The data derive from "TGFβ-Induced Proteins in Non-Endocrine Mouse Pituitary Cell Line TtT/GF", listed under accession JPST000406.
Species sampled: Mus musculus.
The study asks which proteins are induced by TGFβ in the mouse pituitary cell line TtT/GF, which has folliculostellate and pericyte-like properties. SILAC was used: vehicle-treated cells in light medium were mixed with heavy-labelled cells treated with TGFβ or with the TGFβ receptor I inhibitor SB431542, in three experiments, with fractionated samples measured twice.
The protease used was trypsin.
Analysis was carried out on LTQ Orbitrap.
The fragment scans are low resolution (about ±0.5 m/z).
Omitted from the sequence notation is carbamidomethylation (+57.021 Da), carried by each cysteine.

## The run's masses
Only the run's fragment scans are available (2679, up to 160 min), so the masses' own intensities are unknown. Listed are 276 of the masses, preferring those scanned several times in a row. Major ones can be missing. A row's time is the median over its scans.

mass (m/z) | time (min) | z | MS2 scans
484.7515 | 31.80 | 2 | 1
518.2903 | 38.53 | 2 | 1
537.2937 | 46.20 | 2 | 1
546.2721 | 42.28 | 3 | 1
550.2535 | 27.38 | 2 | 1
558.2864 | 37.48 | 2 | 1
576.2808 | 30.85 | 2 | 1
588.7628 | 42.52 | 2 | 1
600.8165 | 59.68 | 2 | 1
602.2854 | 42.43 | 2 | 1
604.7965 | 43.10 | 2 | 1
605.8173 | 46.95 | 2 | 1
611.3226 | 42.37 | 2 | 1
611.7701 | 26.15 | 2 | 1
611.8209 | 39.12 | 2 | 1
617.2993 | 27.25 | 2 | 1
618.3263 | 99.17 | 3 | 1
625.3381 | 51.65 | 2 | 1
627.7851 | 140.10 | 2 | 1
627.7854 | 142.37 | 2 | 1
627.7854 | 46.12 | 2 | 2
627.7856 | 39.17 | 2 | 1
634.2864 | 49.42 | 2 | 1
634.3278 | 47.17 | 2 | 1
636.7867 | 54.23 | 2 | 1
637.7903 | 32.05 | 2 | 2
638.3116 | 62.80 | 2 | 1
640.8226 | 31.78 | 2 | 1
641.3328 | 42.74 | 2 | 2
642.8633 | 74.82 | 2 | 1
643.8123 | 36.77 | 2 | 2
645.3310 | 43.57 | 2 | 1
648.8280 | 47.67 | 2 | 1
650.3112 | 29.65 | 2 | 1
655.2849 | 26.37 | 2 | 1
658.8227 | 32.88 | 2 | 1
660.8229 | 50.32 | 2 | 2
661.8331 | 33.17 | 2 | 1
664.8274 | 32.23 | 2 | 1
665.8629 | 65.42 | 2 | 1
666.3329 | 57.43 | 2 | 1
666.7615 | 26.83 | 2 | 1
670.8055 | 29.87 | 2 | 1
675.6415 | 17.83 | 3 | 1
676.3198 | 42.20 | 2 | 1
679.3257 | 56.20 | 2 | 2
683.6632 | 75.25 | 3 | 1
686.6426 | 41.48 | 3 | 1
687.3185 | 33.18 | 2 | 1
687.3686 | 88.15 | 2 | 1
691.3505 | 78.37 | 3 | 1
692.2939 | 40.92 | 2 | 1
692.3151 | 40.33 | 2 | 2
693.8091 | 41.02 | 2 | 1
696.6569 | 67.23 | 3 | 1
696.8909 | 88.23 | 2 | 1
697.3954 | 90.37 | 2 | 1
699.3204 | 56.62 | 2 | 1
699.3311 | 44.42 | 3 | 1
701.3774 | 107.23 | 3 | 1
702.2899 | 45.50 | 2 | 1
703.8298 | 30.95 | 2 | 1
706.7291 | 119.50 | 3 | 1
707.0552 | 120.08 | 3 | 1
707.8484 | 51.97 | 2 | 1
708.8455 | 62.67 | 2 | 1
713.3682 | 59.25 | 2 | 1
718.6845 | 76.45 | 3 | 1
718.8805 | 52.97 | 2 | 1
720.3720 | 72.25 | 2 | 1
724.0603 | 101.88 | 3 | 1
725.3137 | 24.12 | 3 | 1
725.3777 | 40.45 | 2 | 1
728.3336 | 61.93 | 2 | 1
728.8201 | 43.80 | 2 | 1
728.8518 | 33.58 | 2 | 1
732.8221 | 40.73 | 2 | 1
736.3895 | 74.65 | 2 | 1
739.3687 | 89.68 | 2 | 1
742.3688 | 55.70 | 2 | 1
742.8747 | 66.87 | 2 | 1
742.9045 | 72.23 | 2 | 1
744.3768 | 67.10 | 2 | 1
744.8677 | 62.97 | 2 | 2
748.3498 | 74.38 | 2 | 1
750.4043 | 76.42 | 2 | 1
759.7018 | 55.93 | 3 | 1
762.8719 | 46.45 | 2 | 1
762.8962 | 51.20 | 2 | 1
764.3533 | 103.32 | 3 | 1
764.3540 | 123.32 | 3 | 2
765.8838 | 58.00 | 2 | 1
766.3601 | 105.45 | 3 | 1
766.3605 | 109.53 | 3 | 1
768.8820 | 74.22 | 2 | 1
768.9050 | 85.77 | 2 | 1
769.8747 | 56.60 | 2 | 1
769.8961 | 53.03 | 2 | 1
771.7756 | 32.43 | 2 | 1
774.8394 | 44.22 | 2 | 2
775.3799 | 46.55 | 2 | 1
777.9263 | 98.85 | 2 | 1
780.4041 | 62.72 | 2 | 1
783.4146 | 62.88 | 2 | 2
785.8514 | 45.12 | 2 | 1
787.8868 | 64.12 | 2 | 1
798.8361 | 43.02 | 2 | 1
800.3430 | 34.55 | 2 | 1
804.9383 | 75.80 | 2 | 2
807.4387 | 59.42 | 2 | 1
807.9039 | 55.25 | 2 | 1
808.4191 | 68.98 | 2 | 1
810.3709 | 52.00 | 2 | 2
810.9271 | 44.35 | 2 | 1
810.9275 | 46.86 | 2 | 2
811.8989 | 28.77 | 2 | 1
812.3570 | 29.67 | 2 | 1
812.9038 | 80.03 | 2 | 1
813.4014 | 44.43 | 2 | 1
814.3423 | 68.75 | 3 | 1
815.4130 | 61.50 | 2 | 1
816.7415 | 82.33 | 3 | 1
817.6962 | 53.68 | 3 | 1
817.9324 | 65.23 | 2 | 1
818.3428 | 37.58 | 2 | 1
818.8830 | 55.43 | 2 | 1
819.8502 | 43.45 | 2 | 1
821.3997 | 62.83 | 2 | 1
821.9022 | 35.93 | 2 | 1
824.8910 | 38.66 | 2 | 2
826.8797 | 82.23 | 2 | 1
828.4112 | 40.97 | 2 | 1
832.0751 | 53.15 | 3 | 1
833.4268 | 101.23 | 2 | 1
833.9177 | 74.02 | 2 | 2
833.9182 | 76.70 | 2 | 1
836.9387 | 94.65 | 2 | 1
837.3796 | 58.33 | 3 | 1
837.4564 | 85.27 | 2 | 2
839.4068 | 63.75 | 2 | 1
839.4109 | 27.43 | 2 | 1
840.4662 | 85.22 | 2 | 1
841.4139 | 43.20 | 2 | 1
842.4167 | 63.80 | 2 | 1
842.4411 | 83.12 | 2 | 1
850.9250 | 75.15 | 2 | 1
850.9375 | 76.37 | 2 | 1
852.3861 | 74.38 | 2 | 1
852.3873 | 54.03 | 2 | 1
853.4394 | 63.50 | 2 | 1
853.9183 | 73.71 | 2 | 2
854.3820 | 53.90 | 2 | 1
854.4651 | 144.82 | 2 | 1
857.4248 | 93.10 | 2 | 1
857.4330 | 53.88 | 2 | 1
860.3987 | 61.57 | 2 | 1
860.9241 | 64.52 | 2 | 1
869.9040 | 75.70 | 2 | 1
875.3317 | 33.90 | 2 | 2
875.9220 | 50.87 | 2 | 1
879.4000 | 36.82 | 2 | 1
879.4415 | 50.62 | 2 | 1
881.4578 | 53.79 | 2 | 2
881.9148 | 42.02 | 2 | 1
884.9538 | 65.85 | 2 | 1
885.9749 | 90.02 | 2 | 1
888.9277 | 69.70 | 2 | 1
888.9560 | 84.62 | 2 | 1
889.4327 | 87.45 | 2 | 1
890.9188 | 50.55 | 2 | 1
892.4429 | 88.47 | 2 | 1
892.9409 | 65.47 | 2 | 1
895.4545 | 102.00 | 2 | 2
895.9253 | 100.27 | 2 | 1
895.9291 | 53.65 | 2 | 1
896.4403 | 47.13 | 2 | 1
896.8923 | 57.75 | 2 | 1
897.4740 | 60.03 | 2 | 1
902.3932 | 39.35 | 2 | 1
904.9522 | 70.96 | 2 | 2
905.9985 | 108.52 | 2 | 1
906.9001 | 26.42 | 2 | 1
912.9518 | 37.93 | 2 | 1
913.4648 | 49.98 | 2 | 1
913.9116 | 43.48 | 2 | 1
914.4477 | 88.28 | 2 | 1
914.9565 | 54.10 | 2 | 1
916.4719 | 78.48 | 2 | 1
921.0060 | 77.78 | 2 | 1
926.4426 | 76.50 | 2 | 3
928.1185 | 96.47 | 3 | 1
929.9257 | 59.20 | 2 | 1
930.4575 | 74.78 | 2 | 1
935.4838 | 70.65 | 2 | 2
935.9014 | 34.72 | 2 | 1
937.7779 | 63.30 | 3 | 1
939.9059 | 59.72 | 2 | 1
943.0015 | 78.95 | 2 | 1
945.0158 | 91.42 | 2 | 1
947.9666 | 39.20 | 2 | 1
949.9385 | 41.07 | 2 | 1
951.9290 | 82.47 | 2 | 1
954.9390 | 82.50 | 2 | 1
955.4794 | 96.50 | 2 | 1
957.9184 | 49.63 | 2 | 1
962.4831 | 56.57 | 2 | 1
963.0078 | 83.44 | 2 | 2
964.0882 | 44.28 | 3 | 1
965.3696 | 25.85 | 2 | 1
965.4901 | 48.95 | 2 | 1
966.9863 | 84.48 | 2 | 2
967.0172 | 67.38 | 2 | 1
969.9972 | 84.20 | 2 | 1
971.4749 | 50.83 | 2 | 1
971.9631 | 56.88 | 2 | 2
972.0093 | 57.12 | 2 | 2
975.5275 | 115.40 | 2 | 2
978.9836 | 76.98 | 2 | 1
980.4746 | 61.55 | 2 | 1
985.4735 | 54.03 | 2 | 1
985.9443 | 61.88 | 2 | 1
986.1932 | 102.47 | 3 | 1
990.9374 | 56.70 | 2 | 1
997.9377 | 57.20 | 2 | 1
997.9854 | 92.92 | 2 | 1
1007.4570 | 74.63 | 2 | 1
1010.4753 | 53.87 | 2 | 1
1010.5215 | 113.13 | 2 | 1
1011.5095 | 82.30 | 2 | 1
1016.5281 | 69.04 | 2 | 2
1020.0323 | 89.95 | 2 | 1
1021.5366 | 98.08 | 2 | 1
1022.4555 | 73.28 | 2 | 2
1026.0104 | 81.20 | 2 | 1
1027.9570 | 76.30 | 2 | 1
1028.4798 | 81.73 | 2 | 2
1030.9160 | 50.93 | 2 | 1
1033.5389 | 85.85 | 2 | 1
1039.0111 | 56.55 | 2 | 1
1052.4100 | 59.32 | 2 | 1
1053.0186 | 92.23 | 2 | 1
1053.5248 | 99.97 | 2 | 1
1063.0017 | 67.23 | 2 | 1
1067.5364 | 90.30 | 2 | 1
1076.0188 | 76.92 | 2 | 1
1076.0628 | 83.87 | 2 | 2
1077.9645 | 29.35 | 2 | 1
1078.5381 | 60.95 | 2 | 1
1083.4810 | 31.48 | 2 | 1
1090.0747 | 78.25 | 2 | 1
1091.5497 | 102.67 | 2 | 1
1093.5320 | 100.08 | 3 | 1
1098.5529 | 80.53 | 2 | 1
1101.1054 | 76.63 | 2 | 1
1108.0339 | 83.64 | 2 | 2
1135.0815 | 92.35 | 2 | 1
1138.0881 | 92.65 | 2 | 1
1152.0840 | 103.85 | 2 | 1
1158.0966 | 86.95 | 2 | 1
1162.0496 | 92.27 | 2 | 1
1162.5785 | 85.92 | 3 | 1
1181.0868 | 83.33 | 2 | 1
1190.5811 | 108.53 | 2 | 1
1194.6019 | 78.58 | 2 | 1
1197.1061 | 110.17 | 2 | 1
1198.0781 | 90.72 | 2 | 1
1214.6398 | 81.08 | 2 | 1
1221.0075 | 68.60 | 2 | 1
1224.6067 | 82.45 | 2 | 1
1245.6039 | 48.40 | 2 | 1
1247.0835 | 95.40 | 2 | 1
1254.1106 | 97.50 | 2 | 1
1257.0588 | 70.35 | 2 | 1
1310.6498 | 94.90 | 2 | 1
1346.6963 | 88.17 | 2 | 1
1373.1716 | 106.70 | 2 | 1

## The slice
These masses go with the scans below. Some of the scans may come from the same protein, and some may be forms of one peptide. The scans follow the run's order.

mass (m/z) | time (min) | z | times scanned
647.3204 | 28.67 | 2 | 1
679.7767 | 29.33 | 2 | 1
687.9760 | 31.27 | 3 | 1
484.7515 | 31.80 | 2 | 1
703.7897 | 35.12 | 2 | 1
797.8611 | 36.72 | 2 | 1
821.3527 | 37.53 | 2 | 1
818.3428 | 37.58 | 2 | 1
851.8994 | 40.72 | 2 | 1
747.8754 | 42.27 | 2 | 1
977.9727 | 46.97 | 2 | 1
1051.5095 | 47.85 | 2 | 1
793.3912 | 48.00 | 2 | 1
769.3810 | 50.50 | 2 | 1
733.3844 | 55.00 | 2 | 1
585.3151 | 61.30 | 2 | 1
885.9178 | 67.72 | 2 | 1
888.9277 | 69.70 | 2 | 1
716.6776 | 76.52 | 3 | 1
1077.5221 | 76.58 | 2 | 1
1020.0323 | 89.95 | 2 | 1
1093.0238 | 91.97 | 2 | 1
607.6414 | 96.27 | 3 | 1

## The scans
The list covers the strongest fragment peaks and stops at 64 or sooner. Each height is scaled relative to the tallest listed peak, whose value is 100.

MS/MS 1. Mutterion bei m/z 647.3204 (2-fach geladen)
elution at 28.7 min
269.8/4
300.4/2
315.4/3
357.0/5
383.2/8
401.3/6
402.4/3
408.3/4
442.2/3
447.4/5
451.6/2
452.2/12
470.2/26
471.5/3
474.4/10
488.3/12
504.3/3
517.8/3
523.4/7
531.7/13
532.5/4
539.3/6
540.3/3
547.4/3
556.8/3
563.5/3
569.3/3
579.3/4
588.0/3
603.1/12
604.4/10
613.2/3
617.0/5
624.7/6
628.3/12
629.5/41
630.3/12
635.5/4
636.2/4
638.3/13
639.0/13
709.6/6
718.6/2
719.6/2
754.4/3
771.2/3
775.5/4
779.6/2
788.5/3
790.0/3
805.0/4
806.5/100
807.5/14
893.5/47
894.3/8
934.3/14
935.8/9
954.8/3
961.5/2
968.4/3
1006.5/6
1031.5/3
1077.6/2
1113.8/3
Candidate: ESALSPGEDVQR(+6.02) (very high)
Assignments:
b4-H2O 383.2
b4 401.3
y3 408.3
b5-H2O 470.2
b5 488.3
y4 523.4
y5-NH3 635.5
precursor-H2O²⁺ 638.3
y6 709.6
y7-H2O 788.5
y7 806.5
y7 M+1 807.5
y8 893.5
y10 1077.6

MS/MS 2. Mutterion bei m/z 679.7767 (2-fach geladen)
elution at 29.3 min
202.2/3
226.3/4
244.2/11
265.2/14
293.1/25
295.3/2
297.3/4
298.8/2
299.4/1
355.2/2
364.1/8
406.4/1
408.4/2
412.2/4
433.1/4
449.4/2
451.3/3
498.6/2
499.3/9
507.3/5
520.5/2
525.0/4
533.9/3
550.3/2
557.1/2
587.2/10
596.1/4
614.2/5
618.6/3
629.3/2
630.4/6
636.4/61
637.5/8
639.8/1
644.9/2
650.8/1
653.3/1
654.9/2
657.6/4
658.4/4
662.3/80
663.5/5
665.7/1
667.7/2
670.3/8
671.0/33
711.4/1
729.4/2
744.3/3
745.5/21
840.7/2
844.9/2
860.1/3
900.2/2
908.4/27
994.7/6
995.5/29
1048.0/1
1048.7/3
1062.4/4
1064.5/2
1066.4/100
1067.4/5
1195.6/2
Candidate: YEASYDMSDSGK(+6.02) (very high)
Assignments:
a2 265.2
b2 293.1
y3 297.3
b3 364.1
y4 412.2
b4-H2O 433.1
b4 451.3
y5 499.3
y10²⁺ 533.9
b5-H2O 596.1
b5 614.2
y6 630.4
precursor-H2O²⁺ 671.0
b6 729.4
y7 745.5
y8 908.4
y9 995.5
b9 1062.4
y10 1066.4
y10 M+1 1067.4

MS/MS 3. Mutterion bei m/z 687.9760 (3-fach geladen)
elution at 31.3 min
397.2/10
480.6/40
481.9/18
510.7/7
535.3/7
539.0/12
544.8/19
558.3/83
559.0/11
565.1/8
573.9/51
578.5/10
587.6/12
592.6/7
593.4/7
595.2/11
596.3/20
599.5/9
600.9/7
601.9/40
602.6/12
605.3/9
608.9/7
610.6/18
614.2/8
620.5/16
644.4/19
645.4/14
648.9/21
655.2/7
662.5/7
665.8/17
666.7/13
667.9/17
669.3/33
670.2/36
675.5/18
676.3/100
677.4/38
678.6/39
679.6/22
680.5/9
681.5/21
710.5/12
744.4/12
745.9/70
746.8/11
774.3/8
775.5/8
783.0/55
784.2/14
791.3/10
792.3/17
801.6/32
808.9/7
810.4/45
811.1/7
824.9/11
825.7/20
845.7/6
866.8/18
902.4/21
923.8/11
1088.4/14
Candidate: EEAIEHNYGGHDDDLSVR(+6.02) (very high)
Assignments:
y4 480.6
y8²⁺ 481.9
y10²⁺ 539.0
y15³⁺ or y5-NH3 578.5
y5 or b16³⁺ 595.2
y11²⁺ 620.5
y6 710.5
y13²⁺ 745.9
b14-H2O²⁺ 783.0
b14²⁺ 792.3
y14²⁺ 810.4
y15²⁺ 866.8
y16²⁺ 902.4

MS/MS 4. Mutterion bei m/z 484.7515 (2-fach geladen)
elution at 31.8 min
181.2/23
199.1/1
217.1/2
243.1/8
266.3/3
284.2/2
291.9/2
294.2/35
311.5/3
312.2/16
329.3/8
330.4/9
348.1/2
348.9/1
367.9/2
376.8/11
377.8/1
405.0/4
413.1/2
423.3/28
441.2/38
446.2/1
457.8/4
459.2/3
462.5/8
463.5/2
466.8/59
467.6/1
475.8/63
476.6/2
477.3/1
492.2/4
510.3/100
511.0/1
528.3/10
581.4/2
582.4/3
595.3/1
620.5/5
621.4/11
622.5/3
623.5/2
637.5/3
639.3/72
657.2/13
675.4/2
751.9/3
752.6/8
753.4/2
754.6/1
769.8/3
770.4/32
Candidate: ESIESEIR(+6.02) (very high)
Assignments:
y1 181.2
y2 294.2
b3-H2O 312.2
b3 330.4
y6²⁺ 376.8
y3 423.3
b4-H2O 441.2
b4 459.2
precursor-H2O²⁺ 475.8
y4-H2O 492.2
y4 510.3
b5-H2O 528.3
y5-H2O 621.4
y5 639.3
b6-H2O 657.2
y6 752.6
y6 M+1 753.4
b7-H2O 770.4

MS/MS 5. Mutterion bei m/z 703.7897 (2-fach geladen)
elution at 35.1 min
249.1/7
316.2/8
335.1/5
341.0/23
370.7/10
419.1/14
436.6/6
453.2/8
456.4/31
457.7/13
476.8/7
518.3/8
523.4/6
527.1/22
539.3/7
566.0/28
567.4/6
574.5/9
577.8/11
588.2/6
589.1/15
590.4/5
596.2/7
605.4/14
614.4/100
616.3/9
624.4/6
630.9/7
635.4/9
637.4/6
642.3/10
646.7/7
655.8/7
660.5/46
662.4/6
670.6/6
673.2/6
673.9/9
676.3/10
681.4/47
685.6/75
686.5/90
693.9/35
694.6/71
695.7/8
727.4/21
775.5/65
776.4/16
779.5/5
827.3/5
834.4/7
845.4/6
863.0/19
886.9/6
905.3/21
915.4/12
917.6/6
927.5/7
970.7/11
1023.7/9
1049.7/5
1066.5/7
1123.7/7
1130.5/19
Candidate: EFCENLSADCR(+6.02) (very high)
Assignments:
a2 249.1
y2 341.0
b3-H2O 419.1
y3 456.4
y4 527.1
y9²⁺ or b4 566.0
y5-H2O 596.2
y5 614.4
b5-H2O 662.4
precursor-H2O²⁺ 694.6
y6 727.4
b9 1066.5
y9 1130.5

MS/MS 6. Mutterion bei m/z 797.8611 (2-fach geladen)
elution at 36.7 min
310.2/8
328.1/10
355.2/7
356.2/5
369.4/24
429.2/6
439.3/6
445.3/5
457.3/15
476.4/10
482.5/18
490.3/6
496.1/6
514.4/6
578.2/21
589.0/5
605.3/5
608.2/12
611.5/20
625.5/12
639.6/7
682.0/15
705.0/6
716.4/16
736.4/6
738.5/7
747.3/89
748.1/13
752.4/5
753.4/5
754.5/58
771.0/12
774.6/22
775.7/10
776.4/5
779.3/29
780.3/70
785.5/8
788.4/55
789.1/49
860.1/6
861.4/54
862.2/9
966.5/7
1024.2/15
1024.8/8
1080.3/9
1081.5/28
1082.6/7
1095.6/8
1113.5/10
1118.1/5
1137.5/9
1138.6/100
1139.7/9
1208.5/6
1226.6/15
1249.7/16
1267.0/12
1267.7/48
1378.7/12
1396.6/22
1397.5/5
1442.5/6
Candidate: TPEEGGYSYEISEK(+6.02) (very high)
Assignments:
b3-H2O 310.2
b3 328.1
y3 369.4
a4 429.2
b4-H2O 439.3
b4 457.3
y4 482.5
b5 514.4
y5 611.5
y11-H2O²⁺ 625.5
b7-H2O 716.4
y13-H2O²⁺ 738.5
y13²⁺ 747.3
y6 774.6
y6 M+1 775.7
precursor-H2O²⁺ 788.4
y7 861.4
y7 M+1 862.2
b9-H2O 966.5
y9 1081.5
y9 M+1 1082.6
b10-H2O 1095.6
b10 1113.5
y10 1138.6
y10 M+1 1139.7
b11-H2O 1208.5
b11 1226.6
y11-H2O 1249.7
y11 1267.7
y12-H2O 1378.7
y12 1396.6
y12 M+1 1397.5
b13 1442.5

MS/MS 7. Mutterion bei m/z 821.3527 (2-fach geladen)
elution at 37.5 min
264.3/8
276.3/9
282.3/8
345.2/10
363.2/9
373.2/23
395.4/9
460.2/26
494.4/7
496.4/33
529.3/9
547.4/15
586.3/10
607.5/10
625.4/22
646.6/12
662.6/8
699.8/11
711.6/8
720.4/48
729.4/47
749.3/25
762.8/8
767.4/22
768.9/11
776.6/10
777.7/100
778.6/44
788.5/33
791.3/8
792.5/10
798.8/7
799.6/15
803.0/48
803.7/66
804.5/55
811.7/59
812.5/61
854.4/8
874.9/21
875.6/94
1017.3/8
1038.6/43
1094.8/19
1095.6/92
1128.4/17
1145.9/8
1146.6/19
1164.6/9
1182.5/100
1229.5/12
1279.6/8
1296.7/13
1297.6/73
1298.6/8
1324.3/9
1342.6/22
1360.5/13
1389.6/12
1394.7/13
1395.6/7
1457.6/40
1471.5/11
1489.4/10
Candidate: SPCDSGYSYETIEK(+6.02) (very high)
Assignments:
y2-H2O 264.3
y2 282.3
b3 345.2
y3 395.4
b4 460.2
y4 496.4
b5-H2O 529.3
b5 547.4
b6-H2O 586.3
y5 625.4
y12²⁺ 729.4
b7-H2O 749.3
b7 767.4
y13-H2O²⁺ 768.9
y13²⁺ 777.7
y6 788.5
precursor-H2O²⁺ 812.5
b8 854.4
y7 875.6
b9 1017.3
y8 1038.6
y9 1095.6
b10-H2O 1128.4
b10 1146.6
y10-H2O 1164.6
y10 1182.5
b11-H2O 1229.5
y11-H2O 1279.6
y11 1297.6
y11 M+1 1298.6
b12-H2O 1342.6
b12 1360.5
y12 1457.6
b13-H2O 1471.5

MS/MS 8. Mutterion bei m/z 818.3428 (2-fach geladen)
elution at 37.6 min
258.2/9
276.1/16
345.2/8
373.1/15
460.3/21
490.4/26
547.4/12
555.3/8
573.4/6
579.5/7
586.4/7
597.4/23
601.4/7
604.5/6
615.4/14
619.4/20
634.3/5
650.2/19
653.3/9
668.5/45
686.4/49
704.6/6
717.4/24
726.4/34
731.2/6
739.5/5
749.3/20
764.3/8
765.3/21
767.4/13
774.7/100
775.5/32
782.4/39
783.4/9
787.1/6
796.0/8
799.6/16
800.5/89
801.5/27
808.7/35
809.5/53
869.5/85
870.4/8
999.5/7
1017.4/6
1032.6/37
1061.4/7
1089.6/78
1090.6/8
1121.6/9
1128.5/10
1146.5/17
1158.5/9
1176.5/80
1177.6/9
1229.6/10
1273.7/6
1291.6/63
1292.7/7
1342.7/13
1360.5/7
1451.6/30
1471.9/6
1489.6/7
Against scan 7, this peptide measures about 6.02 Da lighter. The peaks in common include scan 7's b3, b4, b5, b7, b9, b10 and b12. Moved by the same mass: that scan's y2 to 276.1, y4 to 490.4, y5 to 619.4, y6 to 782.4, y7 to 869.5.
Candidate: SPCDSGYSYETIEK (very high)
Assignments:
y2-H2O 258.2
y2 276.1
b3 345.2
b4 460.3
y4 490.4
b5 547.4
b6-H2O 586.4
y5-H2O 601.4
b6 604.5
y5 619.4
y12-H2O²⁺ 717.4
y12²⁺ 726.4
b7-H2O 749.3
y6-H2O 764.3
y6-NH3 765.3
b7 767.4
y13²⁺ 774.7
y6 782.4
y6 M+1 783.4
precursor-H2O²⁺ 809.5
y7 869.5
y7 M+1 870.4
b9-H2O 999.5
b9 1017.4
y8 1032.6
y9 1089.6
y9 M+1 1090.6
b10-H2O 1128.5
b10 1146.5
y10-H2O 1158.5
y10 1176.5
y10 M+1 1177.6
b11-H2O 1229.6
y11-H2O 1273.7
y11 1291.6
y11 M+1 1292.7
b12-H2O 1342.7
b12 1360.5
y12 1451.6
b13 1489.6

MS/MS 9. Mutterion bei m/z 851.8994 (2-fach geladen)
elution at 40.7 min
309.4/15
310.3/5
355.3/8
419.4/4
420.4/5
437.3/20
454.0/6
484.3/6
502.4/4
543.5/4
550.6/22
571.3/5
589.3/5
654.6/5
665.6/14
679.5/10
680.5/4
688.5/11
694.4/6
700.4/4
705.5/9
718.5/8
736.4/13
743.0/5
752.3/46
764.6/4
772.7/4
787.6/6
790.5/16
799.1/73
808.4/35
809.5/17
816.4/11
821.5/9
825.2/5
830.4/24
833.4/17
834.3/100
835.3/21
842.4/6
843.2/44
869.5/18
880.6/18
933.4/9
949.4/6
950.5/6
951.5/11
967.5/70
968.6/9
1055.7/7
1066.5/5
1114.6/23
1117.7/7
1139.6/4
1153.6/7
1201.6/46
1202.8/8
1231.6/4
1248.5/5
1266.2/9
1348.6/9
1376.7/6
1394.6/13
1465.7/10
Candidate: LSDGESFSQSDLQAGR(+6.02) (very high)
Assignments:
y3 309.4
b4-H2O 355.3
y4-H2O 419.4
y4-NH3 420.4
y4 437.3
b5 502.4
y5 550.6
b6-H2O 571.3
b6 589.3
y6 665.6
y13²⁺ 694.4
b7-H2O 718.5
b7 736.4
y7 752.3
precursor-H2O²⁺ 843.2
y8 880.6
b9-H2O 933.4
y9-H2O 949.4
b9 951.5
y9 967.5
y9 M+1 968.6
y10 1114.6
b11 1153.6
y11 1201.6
b12-H2O 1248.5
b13-H2O 1376.7
b13 1394.6
b14 1465.7

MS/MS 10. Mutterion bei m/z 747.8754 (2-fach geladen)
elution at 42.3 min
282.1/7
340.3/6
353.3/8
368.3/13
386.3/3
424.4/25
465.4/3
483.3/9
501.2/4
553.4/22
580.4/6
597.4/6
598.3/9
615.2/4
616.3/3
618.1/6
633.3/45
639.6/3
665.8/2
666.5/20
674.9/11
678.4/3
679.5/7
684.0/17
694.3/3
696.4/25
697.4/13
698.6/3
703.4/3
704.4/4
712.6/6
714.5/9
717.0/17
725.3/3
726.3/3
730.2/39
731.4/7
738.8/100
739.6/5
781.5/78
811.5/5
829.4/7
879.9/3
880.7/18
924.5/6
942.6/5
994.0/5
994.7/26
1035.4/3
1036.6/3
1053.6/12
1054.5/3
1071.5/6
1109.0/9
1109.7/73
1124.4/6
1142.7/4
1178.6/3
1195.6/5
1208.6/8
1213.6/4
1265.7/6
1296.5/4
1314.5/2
Candidate: AGTGVDNVDLEAATR(+6.02) (very high)
Assignments:
y2 282.1
y3 353.3
b5-H2O 368.3
b5 386.3
y4 424.4
b6-H2O 483.3
b6 501.2
y5 553.4
b7-H2O 597.4
b7-NH3 598.3
b7 615.2
y12²⁺ 633.3
y6 666.5
y13²⁺ 684.0
b8-H2O 696.4
y14²⁺ 712.6
b8 714.5
precursor-H2O²⁺ 738.8
y7 781.5
b9-H2O 811.5
b9 829.4
y8 880.7
b10-H2O 924.5
b10 942.6
y9 994.7
b11-H2O 1053.6
b11 1071.5
y10 1109.7
b12 1142.7
y11 1208.6
b13 1213.6
y12 1265.7

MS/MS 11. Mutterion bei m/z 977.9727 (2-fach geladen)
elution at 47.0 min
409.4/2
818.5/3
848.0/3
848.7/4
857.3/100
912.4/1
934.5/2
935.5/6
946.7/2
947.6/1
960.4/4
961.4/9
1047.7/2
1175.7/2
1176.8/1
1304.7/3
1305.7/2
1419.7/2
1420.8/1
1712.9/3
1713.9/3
Candidate: NQPPVDEGATGASQSLLDR (high)
Assignments:
y7 818.5
y17-H2O²⁺ 848.0
y17²⁺ 857.3
y9 946.7
y9 M+1 947.6
y10 1047.7
y12 1175.7
y12 M+1 1176.8
y13 1304.7
y13 M+1 1305.7
y14 1419.7
y14 M+1 1420.8
y17 1712.9
y17 M+1 1713.9

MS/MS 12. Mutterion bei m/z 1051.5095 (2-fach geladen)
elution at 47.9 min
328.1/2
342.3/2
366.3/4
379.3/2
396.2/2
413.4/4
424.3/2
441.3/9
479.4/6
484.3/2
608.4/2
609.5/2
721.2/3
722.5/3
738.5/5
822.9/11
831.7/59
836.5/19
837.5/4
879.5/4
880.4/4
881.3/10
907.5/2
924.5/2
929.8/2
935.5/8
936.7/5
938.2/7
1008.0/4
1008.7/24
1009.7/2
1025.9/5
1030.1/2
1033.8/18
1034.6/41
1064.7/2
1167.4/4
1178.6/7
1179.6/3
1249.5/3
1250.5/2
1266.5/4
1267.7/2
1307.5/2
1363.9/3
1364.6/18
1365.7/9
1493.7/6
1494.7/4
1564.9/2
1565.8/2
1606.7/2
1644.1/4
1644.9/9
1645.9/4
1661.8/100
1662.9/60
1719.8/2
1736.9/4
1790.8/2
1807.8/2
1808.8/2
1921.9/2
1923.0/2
Candidate: INNVPAEGENEVNNELANR(+6.02) (very high)
Assignments:
b3 342.3
y3 366.3
a4 413.4
b4-NH3 424.3
b4 441.3
y4 479.4
y5 608.4
b7-NH3 721.2
y6 722.5
b7 738.5
y15²⁺ 831.7
y7 836.5
y7 M+1 837.5
y16²⁺ 881.3
b9-NH3 907.5
b9 924.5
y8 935.5
y8 M+1 936.7
y17²⁺ 938.2
y10 1178.6
y10 M+1 1179.6
b12-NH3 1249.5
b12-NH3 M+1 1250.5
b12 1266.5
b12 M+1 1267.7
y12 1364.6
y12 M+1 1365.7
y13 1493.7
b14 1494.7
b15-NH3 1606.7
y15-NH3 1644.9
y15-NH3 M+1 1645.9
y15 1661.8
y15 M+1 1662.9
b16-NH3 1719.8
b16 1736.9
b17-NH3 1790.8
b17 1807.8
b17 M+1 1808.8
b18 1921.9
b18 M+1 1923.0

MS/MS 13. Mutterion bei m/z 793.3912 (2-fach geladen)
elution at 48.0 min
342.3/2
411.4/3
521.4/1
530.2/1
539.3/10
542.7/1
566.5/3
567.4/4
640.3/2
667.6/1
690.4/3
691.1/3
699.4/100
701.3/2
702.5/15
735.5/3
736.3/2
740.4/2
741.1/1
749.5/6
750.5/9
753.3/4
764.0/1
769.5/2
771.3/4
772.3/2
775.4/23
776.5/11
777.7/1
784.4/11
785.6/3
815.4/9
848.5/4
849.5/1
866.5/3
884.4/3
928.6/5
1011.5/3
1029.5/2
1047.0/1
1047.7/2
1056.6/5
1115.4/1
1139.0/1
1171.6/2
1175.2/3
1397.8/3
Candidate: STPEDQILYQTER(+6.02) (very high)
Assignments:
y3 411.4
b5 530.2
y4 539.3
y11-H2O²⁺ 690.4
y11²⁺ 699.4
y5 702.5
b7-H2O 753.3
b7 771.3
b7 M+1 772.3
precursor-H2O²⁺ 784.4
y6 815.4
b8-H2O 866.5
b8 884.4
y7 928.6
b9-H2O 1029.5
b9 1047.7
y8 1056.6
y9 1171.6
y11 1397.8

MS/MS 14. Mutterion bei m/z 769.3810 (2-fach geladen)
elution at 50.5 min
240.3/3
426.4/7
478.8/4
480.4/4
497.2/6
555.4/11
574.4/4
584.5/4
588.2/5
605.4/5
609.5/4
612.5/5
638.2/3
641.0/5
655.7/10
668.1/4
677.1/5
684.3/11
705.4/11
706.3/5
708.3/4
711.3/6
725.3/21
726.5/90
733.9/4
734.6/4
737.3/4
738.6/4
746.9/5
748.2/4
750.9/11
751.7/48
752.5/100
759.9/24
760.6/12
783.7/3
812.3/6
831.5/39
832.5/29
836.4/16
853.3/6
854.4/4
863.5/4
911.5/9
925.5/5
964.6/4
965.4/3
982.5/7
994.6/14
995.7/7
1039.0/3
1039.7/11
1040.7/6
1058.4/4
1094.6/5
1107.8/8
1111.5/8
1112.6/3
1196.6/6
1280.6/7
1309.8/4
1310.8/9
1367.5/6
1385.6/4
Candidate: EQLQQQVEEWSK(+6.02) (high)
Assignments:
y2 240.3
y3 426.4
y4 555.4
y9²⁺ 584.5
b5-H2O 609.5
y10²⁺ 641.0
y5 684.3
b6-H2O 737.3
b7-H2O 836.4
y7 911.5
y8 1039.7
y8 M+1 1040.7
b9-H2O 1094.6
b11 1385.6

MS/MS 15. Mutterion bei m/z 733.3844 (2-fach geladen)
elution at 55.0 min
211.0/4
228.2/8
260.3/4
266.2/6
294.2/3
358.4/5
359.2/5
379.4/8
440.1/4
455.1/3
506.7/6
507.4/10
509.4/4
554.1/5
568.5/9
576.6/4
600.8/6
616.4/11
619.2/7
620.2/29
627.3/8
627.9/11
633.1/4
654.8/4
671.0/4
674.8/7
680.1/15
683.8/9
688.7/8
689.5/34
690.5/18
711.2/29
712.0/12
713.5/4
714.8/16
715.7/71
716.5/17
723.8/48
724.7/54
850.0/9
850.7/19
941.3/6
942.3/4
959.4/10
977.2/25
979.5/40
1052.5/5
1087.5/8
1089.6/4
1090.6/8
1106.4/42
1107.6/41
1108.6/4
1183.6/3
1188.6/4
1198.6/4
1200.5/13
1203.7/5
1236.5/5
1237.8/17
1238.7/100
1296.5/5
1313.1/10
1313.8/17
Candidate: VQMQEDDIQLLK(+6.02) (very high)
Assignments:
b2-NH3 211.0
b2 228.2
y2 266.2
y3 379.4
y4 507.4
b5 616.4
y10²⁺ or y5 620.2
y11²⁺ 683.8
b6-H2O 713.5
precursor-H2O²⁺ 724.7
y7 850.7
b8 959.4
y8 979.5
b9 1087.5
y9-H2O 1089.6
y9-NH3 1090.6
y9 1107.6
y9 M+1 1108.6
b10-NH3 1183.6
b10 1200.5
y10 1238.7
b11 1313.8

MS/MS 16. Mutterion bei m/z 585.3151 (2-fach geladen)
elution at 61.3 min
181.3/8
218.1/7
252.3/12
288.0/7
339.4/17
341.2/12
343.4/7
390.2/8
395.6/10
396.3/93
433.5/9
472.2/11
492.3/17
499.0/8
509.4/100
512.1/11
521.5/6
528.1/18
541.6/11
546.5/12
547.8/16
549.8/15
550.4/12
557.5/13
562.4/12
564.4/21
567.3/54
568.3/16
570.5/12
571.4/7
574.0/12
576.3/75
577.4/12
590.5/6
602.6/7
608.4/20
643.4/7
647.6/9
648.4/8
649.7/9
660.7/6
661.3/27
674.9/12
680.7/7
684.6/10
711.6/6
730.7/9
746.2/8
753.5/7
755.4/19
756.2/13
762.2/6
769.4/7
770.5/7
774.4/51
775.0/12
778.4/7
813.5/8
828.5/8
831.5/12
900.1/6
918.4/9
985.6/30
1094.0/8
Candidate: ALDDFVLGSAR(+6.02) (very high)
Assignments:
y1 181.3
y2 252.3
y3 339.4
y4 396.3
y5-NH3 492.3
y5 509.4
y10²⁺ 549.8
b5 562.4
precursor-H2O²⁺ 576.3
y6-H2O 590.5
y6 608.4
b6-H2O 643.4
b6 661.3
y7 755.4
b7 774.4
b8-H2O 813.5
b8 831.5
b9 918.4
y9 985.6

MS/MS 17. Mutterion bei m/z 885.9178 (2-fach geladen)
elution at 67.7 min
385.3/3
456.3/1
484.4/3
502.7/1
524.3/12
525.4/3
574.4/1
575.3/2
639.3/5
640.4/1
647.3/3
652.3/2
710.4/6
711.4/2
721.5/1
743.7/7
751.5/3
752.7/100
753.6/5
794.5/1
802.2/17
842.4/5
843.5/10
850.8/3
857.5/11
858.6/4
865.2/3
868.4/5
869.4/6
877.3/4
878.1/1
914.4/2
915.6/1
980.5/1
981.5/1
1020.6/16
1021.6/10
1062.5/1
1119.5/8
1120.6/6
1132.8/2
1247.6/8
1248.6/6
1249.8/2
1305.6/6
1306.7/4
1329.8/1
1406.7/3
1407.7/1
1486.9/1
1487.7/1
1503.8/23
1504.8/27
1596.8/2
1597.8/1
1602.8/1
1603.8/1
Candidate: APVPTGEVYFADSFDR (very high)
Assignments:
y4 524.3
y4 M+1 525.4
y5 639.3
y5 M+1 640.4
b7 652.3
y6 710.4
y6 M+1 711.4
b8 751.5
y13²⁺ 752.7
y14²⁺ 802.2
y7 857.5
y7 M+1 858.6
y8 1020.6
y8 M+1 1021.6
y9 1119.5
y9 M+1 1120.6
b12 1247.6
y11 1305.6
y12 1406.7
y12 M+1 1407.7
y13 1503.8
y13 M+1 1504.8
b15 1596.8
b15 M+1 1597.8

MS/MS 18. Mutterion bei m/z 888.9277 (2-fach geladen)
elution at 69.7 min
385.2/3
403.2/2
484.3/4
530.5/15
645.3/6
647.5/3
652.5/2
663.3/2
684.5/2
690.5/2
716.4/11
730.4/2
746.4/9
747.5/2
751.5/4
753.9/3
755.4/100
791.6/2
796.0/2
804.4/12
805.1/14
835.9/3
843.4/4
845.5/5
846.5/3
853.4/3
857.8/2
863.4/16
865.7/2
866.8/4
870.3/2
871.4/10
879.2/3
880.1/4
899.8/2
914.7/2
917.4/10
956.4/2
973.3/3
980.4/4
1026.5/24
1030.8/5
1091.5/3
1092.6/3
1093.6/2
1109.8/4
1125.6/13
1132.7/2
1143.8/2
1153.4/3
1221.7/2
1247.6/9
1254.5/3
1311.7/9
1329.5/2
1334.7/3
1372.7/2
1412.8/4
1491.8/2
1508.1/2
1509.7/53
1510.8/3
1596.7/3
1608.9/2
Against scan 17, this peptide measures about 6.02 Da heavier. Shared peaks include that scan's b7, b8, b12 and b15. Shifted by that mass: scan 17's y4 to 530.5, y5 to 645.3, y6 to 716.4, y7 to 863.4, y8 to 1026.5.
Candidate: APVPTGEVYFADSFDR(+6.02) (very high)
Assignments:
y4 530.5
y5 645.3
b7 652.5
y6 716.4
y13-H2O²⁺ 746.4
b8 751.5
y13²⁺ 755.4
y14²⁺ 805.1
y7-H2O 845.5
y15²⁺ 853.4
y7 863.4
precursor-H2O²⁺ 880.1
b9 914.7
y8 1026.5
y9 1125.6
b11 1132.7
b12 1247.6
y10 1254.5
y11 1311.7
b13 1334.7
y12 1412.8
y13-H2O 1491.8
y13 1509.7
y13 M+1 1510.8
b15 1596.7
y14 1608.9

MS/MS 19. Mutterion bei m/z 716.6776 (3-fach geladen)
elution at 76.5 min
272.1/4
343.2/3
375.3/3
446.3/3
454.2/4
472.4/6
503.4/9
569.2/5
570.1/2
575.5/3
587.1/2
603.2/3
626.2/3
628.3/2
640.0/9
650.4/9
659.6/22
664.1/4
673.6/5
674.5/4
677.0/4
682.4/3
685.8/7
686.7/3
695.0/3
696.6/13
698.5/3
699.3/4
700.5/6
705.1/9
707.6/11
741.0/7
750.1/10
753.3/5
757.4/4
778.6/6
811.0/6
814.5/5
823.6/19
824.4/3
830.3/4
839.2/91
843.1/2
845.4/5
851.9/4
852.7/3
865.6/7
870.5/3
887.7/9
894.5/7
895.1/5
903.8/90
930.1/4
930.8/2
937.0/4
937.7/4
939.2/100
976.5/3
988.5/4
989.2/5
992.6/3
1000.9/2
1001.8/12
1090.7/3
Candidate: GDVAEGDLIEHFSQFGAVEK (very high)
Assignments:
b3 272.1
b4 343.2
y3 375.3
y4 446.3
b5 472.4
y5 503.4
y10²⁺ 575.5
y11²⁺ 640.0
y6 650.4
y18³⁺ 659.6
y12²⁺ 696.6
b14²⁺ 750.1
y13²⁺ 753.3
b8 757.4
y7 778.6
b15²⁺ 823.6
y15²⁺ 839.2
y8 865.6
b9 870.5
b17²⁺ 887.7
y16²⁺ 903.8
y17²⁺ 939.2
b19²⁺ 1001.8

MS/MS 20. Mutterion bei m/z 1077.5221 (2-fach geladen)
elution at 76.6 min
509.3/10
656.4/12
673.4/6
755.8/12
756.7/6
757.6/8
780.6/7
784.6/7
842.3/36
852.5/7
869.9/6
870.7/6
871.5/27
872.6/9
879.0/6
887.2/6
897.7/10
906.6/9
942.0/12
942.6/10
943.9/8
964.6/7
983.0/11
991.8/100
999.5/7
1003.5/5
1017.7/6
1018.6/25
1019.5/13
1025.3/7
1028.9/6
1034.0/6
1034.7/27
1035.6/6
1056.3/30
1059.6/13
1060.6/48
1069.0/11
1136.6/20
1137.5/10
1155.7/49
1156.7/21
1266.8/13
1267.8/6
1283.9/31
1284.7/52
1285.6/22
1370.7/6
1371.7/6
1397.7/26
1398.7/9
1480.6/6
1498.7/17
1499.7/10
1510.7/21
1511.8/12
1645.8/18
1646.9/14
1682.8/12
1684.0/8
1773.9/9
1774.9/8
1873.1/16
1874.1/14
Relative to scan 19, this peptide measures about 6.02 Da heavier. Moved by the same mass, divided by the ion's charge: that scan's y5 to 509.3, y6 to 656.4, y7 to 784.6, y8 to 871.5, y13²⁺ to 755.8.
Candidate: GDVAEGDLIEHFSQFGAVEK(+6.02) (very high)
Assignments:
y5 509.3
y6 656.4
y13²⁺ 755.8
y7 784.6
y15²⁺ 842.3
b9-H2O 852.5
y8 871.5
y8 M+1 872.6
y16-H2O²⁺ 897.7
y16²⁺ 906.6
y17²⁺ 942.0
y18²⁺ 991.8
b10 999.5
y9 1018.6
y9 M+1 1019.5
b11 1136.6
b11 M+1 1137.5
y10 1155.7
y10 M+1 1156.7
y11 1284.7
y11 M+1 1285.6
b13 1370.7
b13 M+1 1371.7
y12 1397.7
y12 M+1 1398.7
b14-H2O 1480.6
b14 1498.7
b14 M+1 1499.7
y13 1510.7
y13 M+1 1511.8
b15 1645.8
b15 M+1 1646.9
y15 1682.8
y15 M+1 1684.0
b17 1773.9
b17 M+1 1774.9

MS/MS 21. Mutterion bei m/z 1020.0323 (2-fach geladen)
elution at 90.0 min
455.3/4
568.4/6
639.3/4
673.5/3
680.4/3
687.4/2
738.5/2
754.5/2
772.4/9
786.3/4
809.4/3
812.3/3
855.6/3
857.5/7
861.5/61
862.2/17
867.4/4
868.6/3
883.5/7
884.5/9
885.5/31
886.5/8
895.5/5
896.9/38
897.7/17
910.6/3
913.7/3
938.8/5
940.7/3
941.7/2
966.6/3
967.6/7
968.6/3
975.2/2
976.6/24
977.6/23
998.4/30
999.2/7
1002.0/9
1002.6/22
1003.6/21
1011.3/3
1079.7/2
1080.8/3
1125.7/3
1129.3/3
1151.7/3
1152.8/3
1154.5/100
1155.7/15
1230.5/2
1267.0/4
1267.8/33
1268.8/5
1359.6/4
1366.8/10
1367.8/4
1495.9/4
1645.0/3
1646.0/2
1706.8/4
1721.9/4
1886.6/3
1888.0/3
Candidate: FVAPEEVLPFTEGDILEK(+6.02) (very high)
Assignments:
b6 673.5
y6 680.4
b7-H2O 754.5
b7 772.4
y7 809.4
a8 857.5
y15²⁺ 861.5
b8-H2O 867.4
b8 885.5
b8 M+1 886.5
y16²⁺ 896.9
y8 910.6
y10 1154.5
y10 M+1 1155.7
b11 1230.5
y11 1267.8
y11 M+1 1268.8
b12 1359.6
y12 1366.8
y12 M+1 1367.8
y13 1495.9
b15 1645.0
b15 M+1 1646.0
y15 1721.9

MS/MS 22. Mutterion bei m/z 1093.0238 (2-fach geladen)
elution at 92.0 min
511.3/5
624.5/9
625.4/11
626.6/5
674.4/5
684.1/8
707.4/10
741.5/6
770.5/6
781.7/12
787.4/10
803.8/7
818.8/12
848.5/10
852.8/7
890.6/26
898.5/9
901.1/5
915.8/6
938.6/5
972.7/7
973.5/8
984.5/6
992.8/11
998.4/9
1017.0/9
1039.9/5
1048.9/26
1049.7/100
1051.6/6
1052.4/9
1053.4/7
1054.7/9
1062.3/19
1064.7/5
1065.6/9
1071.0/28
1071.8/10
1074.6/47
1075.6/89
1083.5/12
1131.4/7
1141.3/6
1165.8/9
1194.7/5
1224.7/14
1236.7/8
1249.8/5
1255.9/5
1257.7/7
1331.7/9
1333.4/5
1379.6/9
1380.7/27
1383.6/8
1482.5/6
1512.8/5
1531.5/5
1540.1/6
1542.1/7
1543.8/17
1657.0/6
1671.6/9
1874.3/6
Candidate: EGGGNNLYGEEMVQALEQLK(+6.02) (high)
Assignments:
b6-H2O 511.3
b7-NH3 625.4
b7-NH3 M+1 626.6
y6 707.4
b8-H2O 787.4
b10-H2O 973.5
y9 1065.6
y10 1194.7
b13-NH3 1333.4
y12 1380.7
b15-H2O 1531.5
y13 1543.8
y14 1657.0

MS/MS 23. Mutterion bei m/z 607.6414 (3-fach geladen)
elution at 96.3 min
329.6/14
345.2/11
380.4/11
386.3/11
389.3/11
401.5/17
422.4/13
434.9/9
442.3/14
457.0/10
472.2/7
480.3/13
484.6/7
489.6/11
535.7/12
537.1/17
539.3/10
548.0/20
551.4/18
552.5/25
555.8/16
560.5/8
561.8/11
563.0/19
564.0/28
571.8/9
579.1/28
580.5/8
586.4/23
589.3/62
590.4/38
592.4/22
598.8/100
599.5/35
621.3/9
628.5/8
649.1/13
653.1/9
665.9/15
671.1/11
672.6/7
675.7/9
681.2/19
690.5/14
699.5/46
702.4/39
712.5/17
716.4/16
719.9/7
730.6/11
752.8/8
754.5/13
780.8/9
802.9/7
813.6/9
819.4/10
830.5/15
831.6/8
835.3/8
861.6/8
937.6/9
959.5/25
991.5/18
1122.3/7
Candidate: ALEQFLQEYFDGNLK(+6.02) (very high)
Assignments:
y3 380.4
b4 442.3
b8²⁺ 480.3
y9²⁺ 560.5
b9²⁺ 561.8
b5 589.3
y11²⁺ 690.5
y6 699.5
b6 702.4
b12-H2O²⁺ 712.5
y12²⁺ 754.5
b7 830.5
b7 M+1 831.6
b8 959.5
y8 991.5

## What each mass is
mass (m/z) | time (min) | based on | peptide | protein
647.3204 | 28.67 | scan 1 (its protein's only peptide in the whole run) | ESALSPGEDVQR(+6.02) | Pcolce (rests on one peptide)
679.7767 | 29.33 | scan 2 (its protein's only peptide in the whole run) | YEASYDMSDSGK(+6.02) | Pfkp (rests on one peptide)
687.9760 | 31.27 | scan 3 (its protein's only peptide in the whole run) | EEAIEHNYGGHDDDLSVR(+6.02) | Usp7 (rests on one peptide)
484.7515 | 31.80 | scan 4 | ESIESEIR(+6.02) | Vcp
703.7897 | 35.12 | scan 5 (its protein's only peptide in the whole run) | EFCENLSADCR(+6.02) | Ppp2r1a (rests on one peptide)
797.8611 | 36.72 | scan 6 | TPEEGGYSYEISEK(+6.02) | Map1b
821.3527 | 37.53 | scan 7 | SPCDSGYSYETIEK(+6.02) | Map1b
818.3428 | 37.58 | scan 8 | SPCDSGYSYETIEK | Map1b
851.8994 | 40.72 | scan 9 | LSDGESFSQSDLQAGR(+6.02) | Cspg4
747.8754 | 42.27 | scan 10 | AGTGVDNVDLEAATR(+6.02) | Phgdh
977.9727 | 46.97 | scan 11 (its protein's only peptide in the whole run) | NQPPVDEGATGASQSLLDR | Sdc1 (rests on one peptide)
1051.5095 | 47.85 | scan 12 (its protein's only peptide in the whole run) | INNVPAEGENEVNNELANR(+6.02) | Cyrib (rests on one peptide)
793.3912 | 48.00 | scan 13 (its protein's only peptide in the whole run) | STPEDQILYQTER(+6.02) | Mlec (rests on one peptide)
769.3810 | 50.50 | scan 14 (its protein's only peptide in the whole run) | EQLQQQVEEWSK(+6.02) | Mia3 (rests on one peptide)
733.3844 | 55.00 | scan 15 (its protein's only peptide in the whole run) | VQMQEDDIQLLK(+6.02) | Eml1 (rests on one peptide)
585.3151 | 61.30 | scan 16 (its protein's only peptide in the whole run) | ALDDFVLGSAR(+6.02) | Praf2 (rests on one peptide)
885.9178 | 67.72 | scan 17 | APVPTGEVYFADSFDR | Canx
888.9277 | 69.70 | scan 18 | APVPTGEVYFADSFDR(+6.02) | Canx
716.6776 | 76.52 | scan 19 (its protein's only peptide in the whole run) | GDVAEGDLIEHFSQFGAVEK | Hnrnpa0 (rests on one peptide)
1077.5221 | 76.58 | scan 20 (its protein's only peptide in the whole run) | GDVAEGDLIEHFSQFGAVEK(+6.02) | Hnrnpa0 (rests on one peptide)
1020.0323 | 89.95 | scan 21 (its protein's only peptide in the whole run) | FVAPEEVLPFTEGDILEK(+6.02) | Eif2b2 (rests on one peptide)
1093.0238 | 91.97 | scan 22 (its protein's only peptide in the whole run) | EGGGNNLYGEEMVQALEQLK(+6.02) | Gss (rests on one peptide)
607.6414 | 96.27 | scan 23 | ALEQFLQEYFDGNLK(+6.02) | Pdia3

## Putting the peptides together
- Scans 6, 7 and 8: 2 peptides of Microtubule-associated protein 1B (Map1b, P14873). These scans cover residues 1911-1924 and 1945-1958 of its 2464 residues.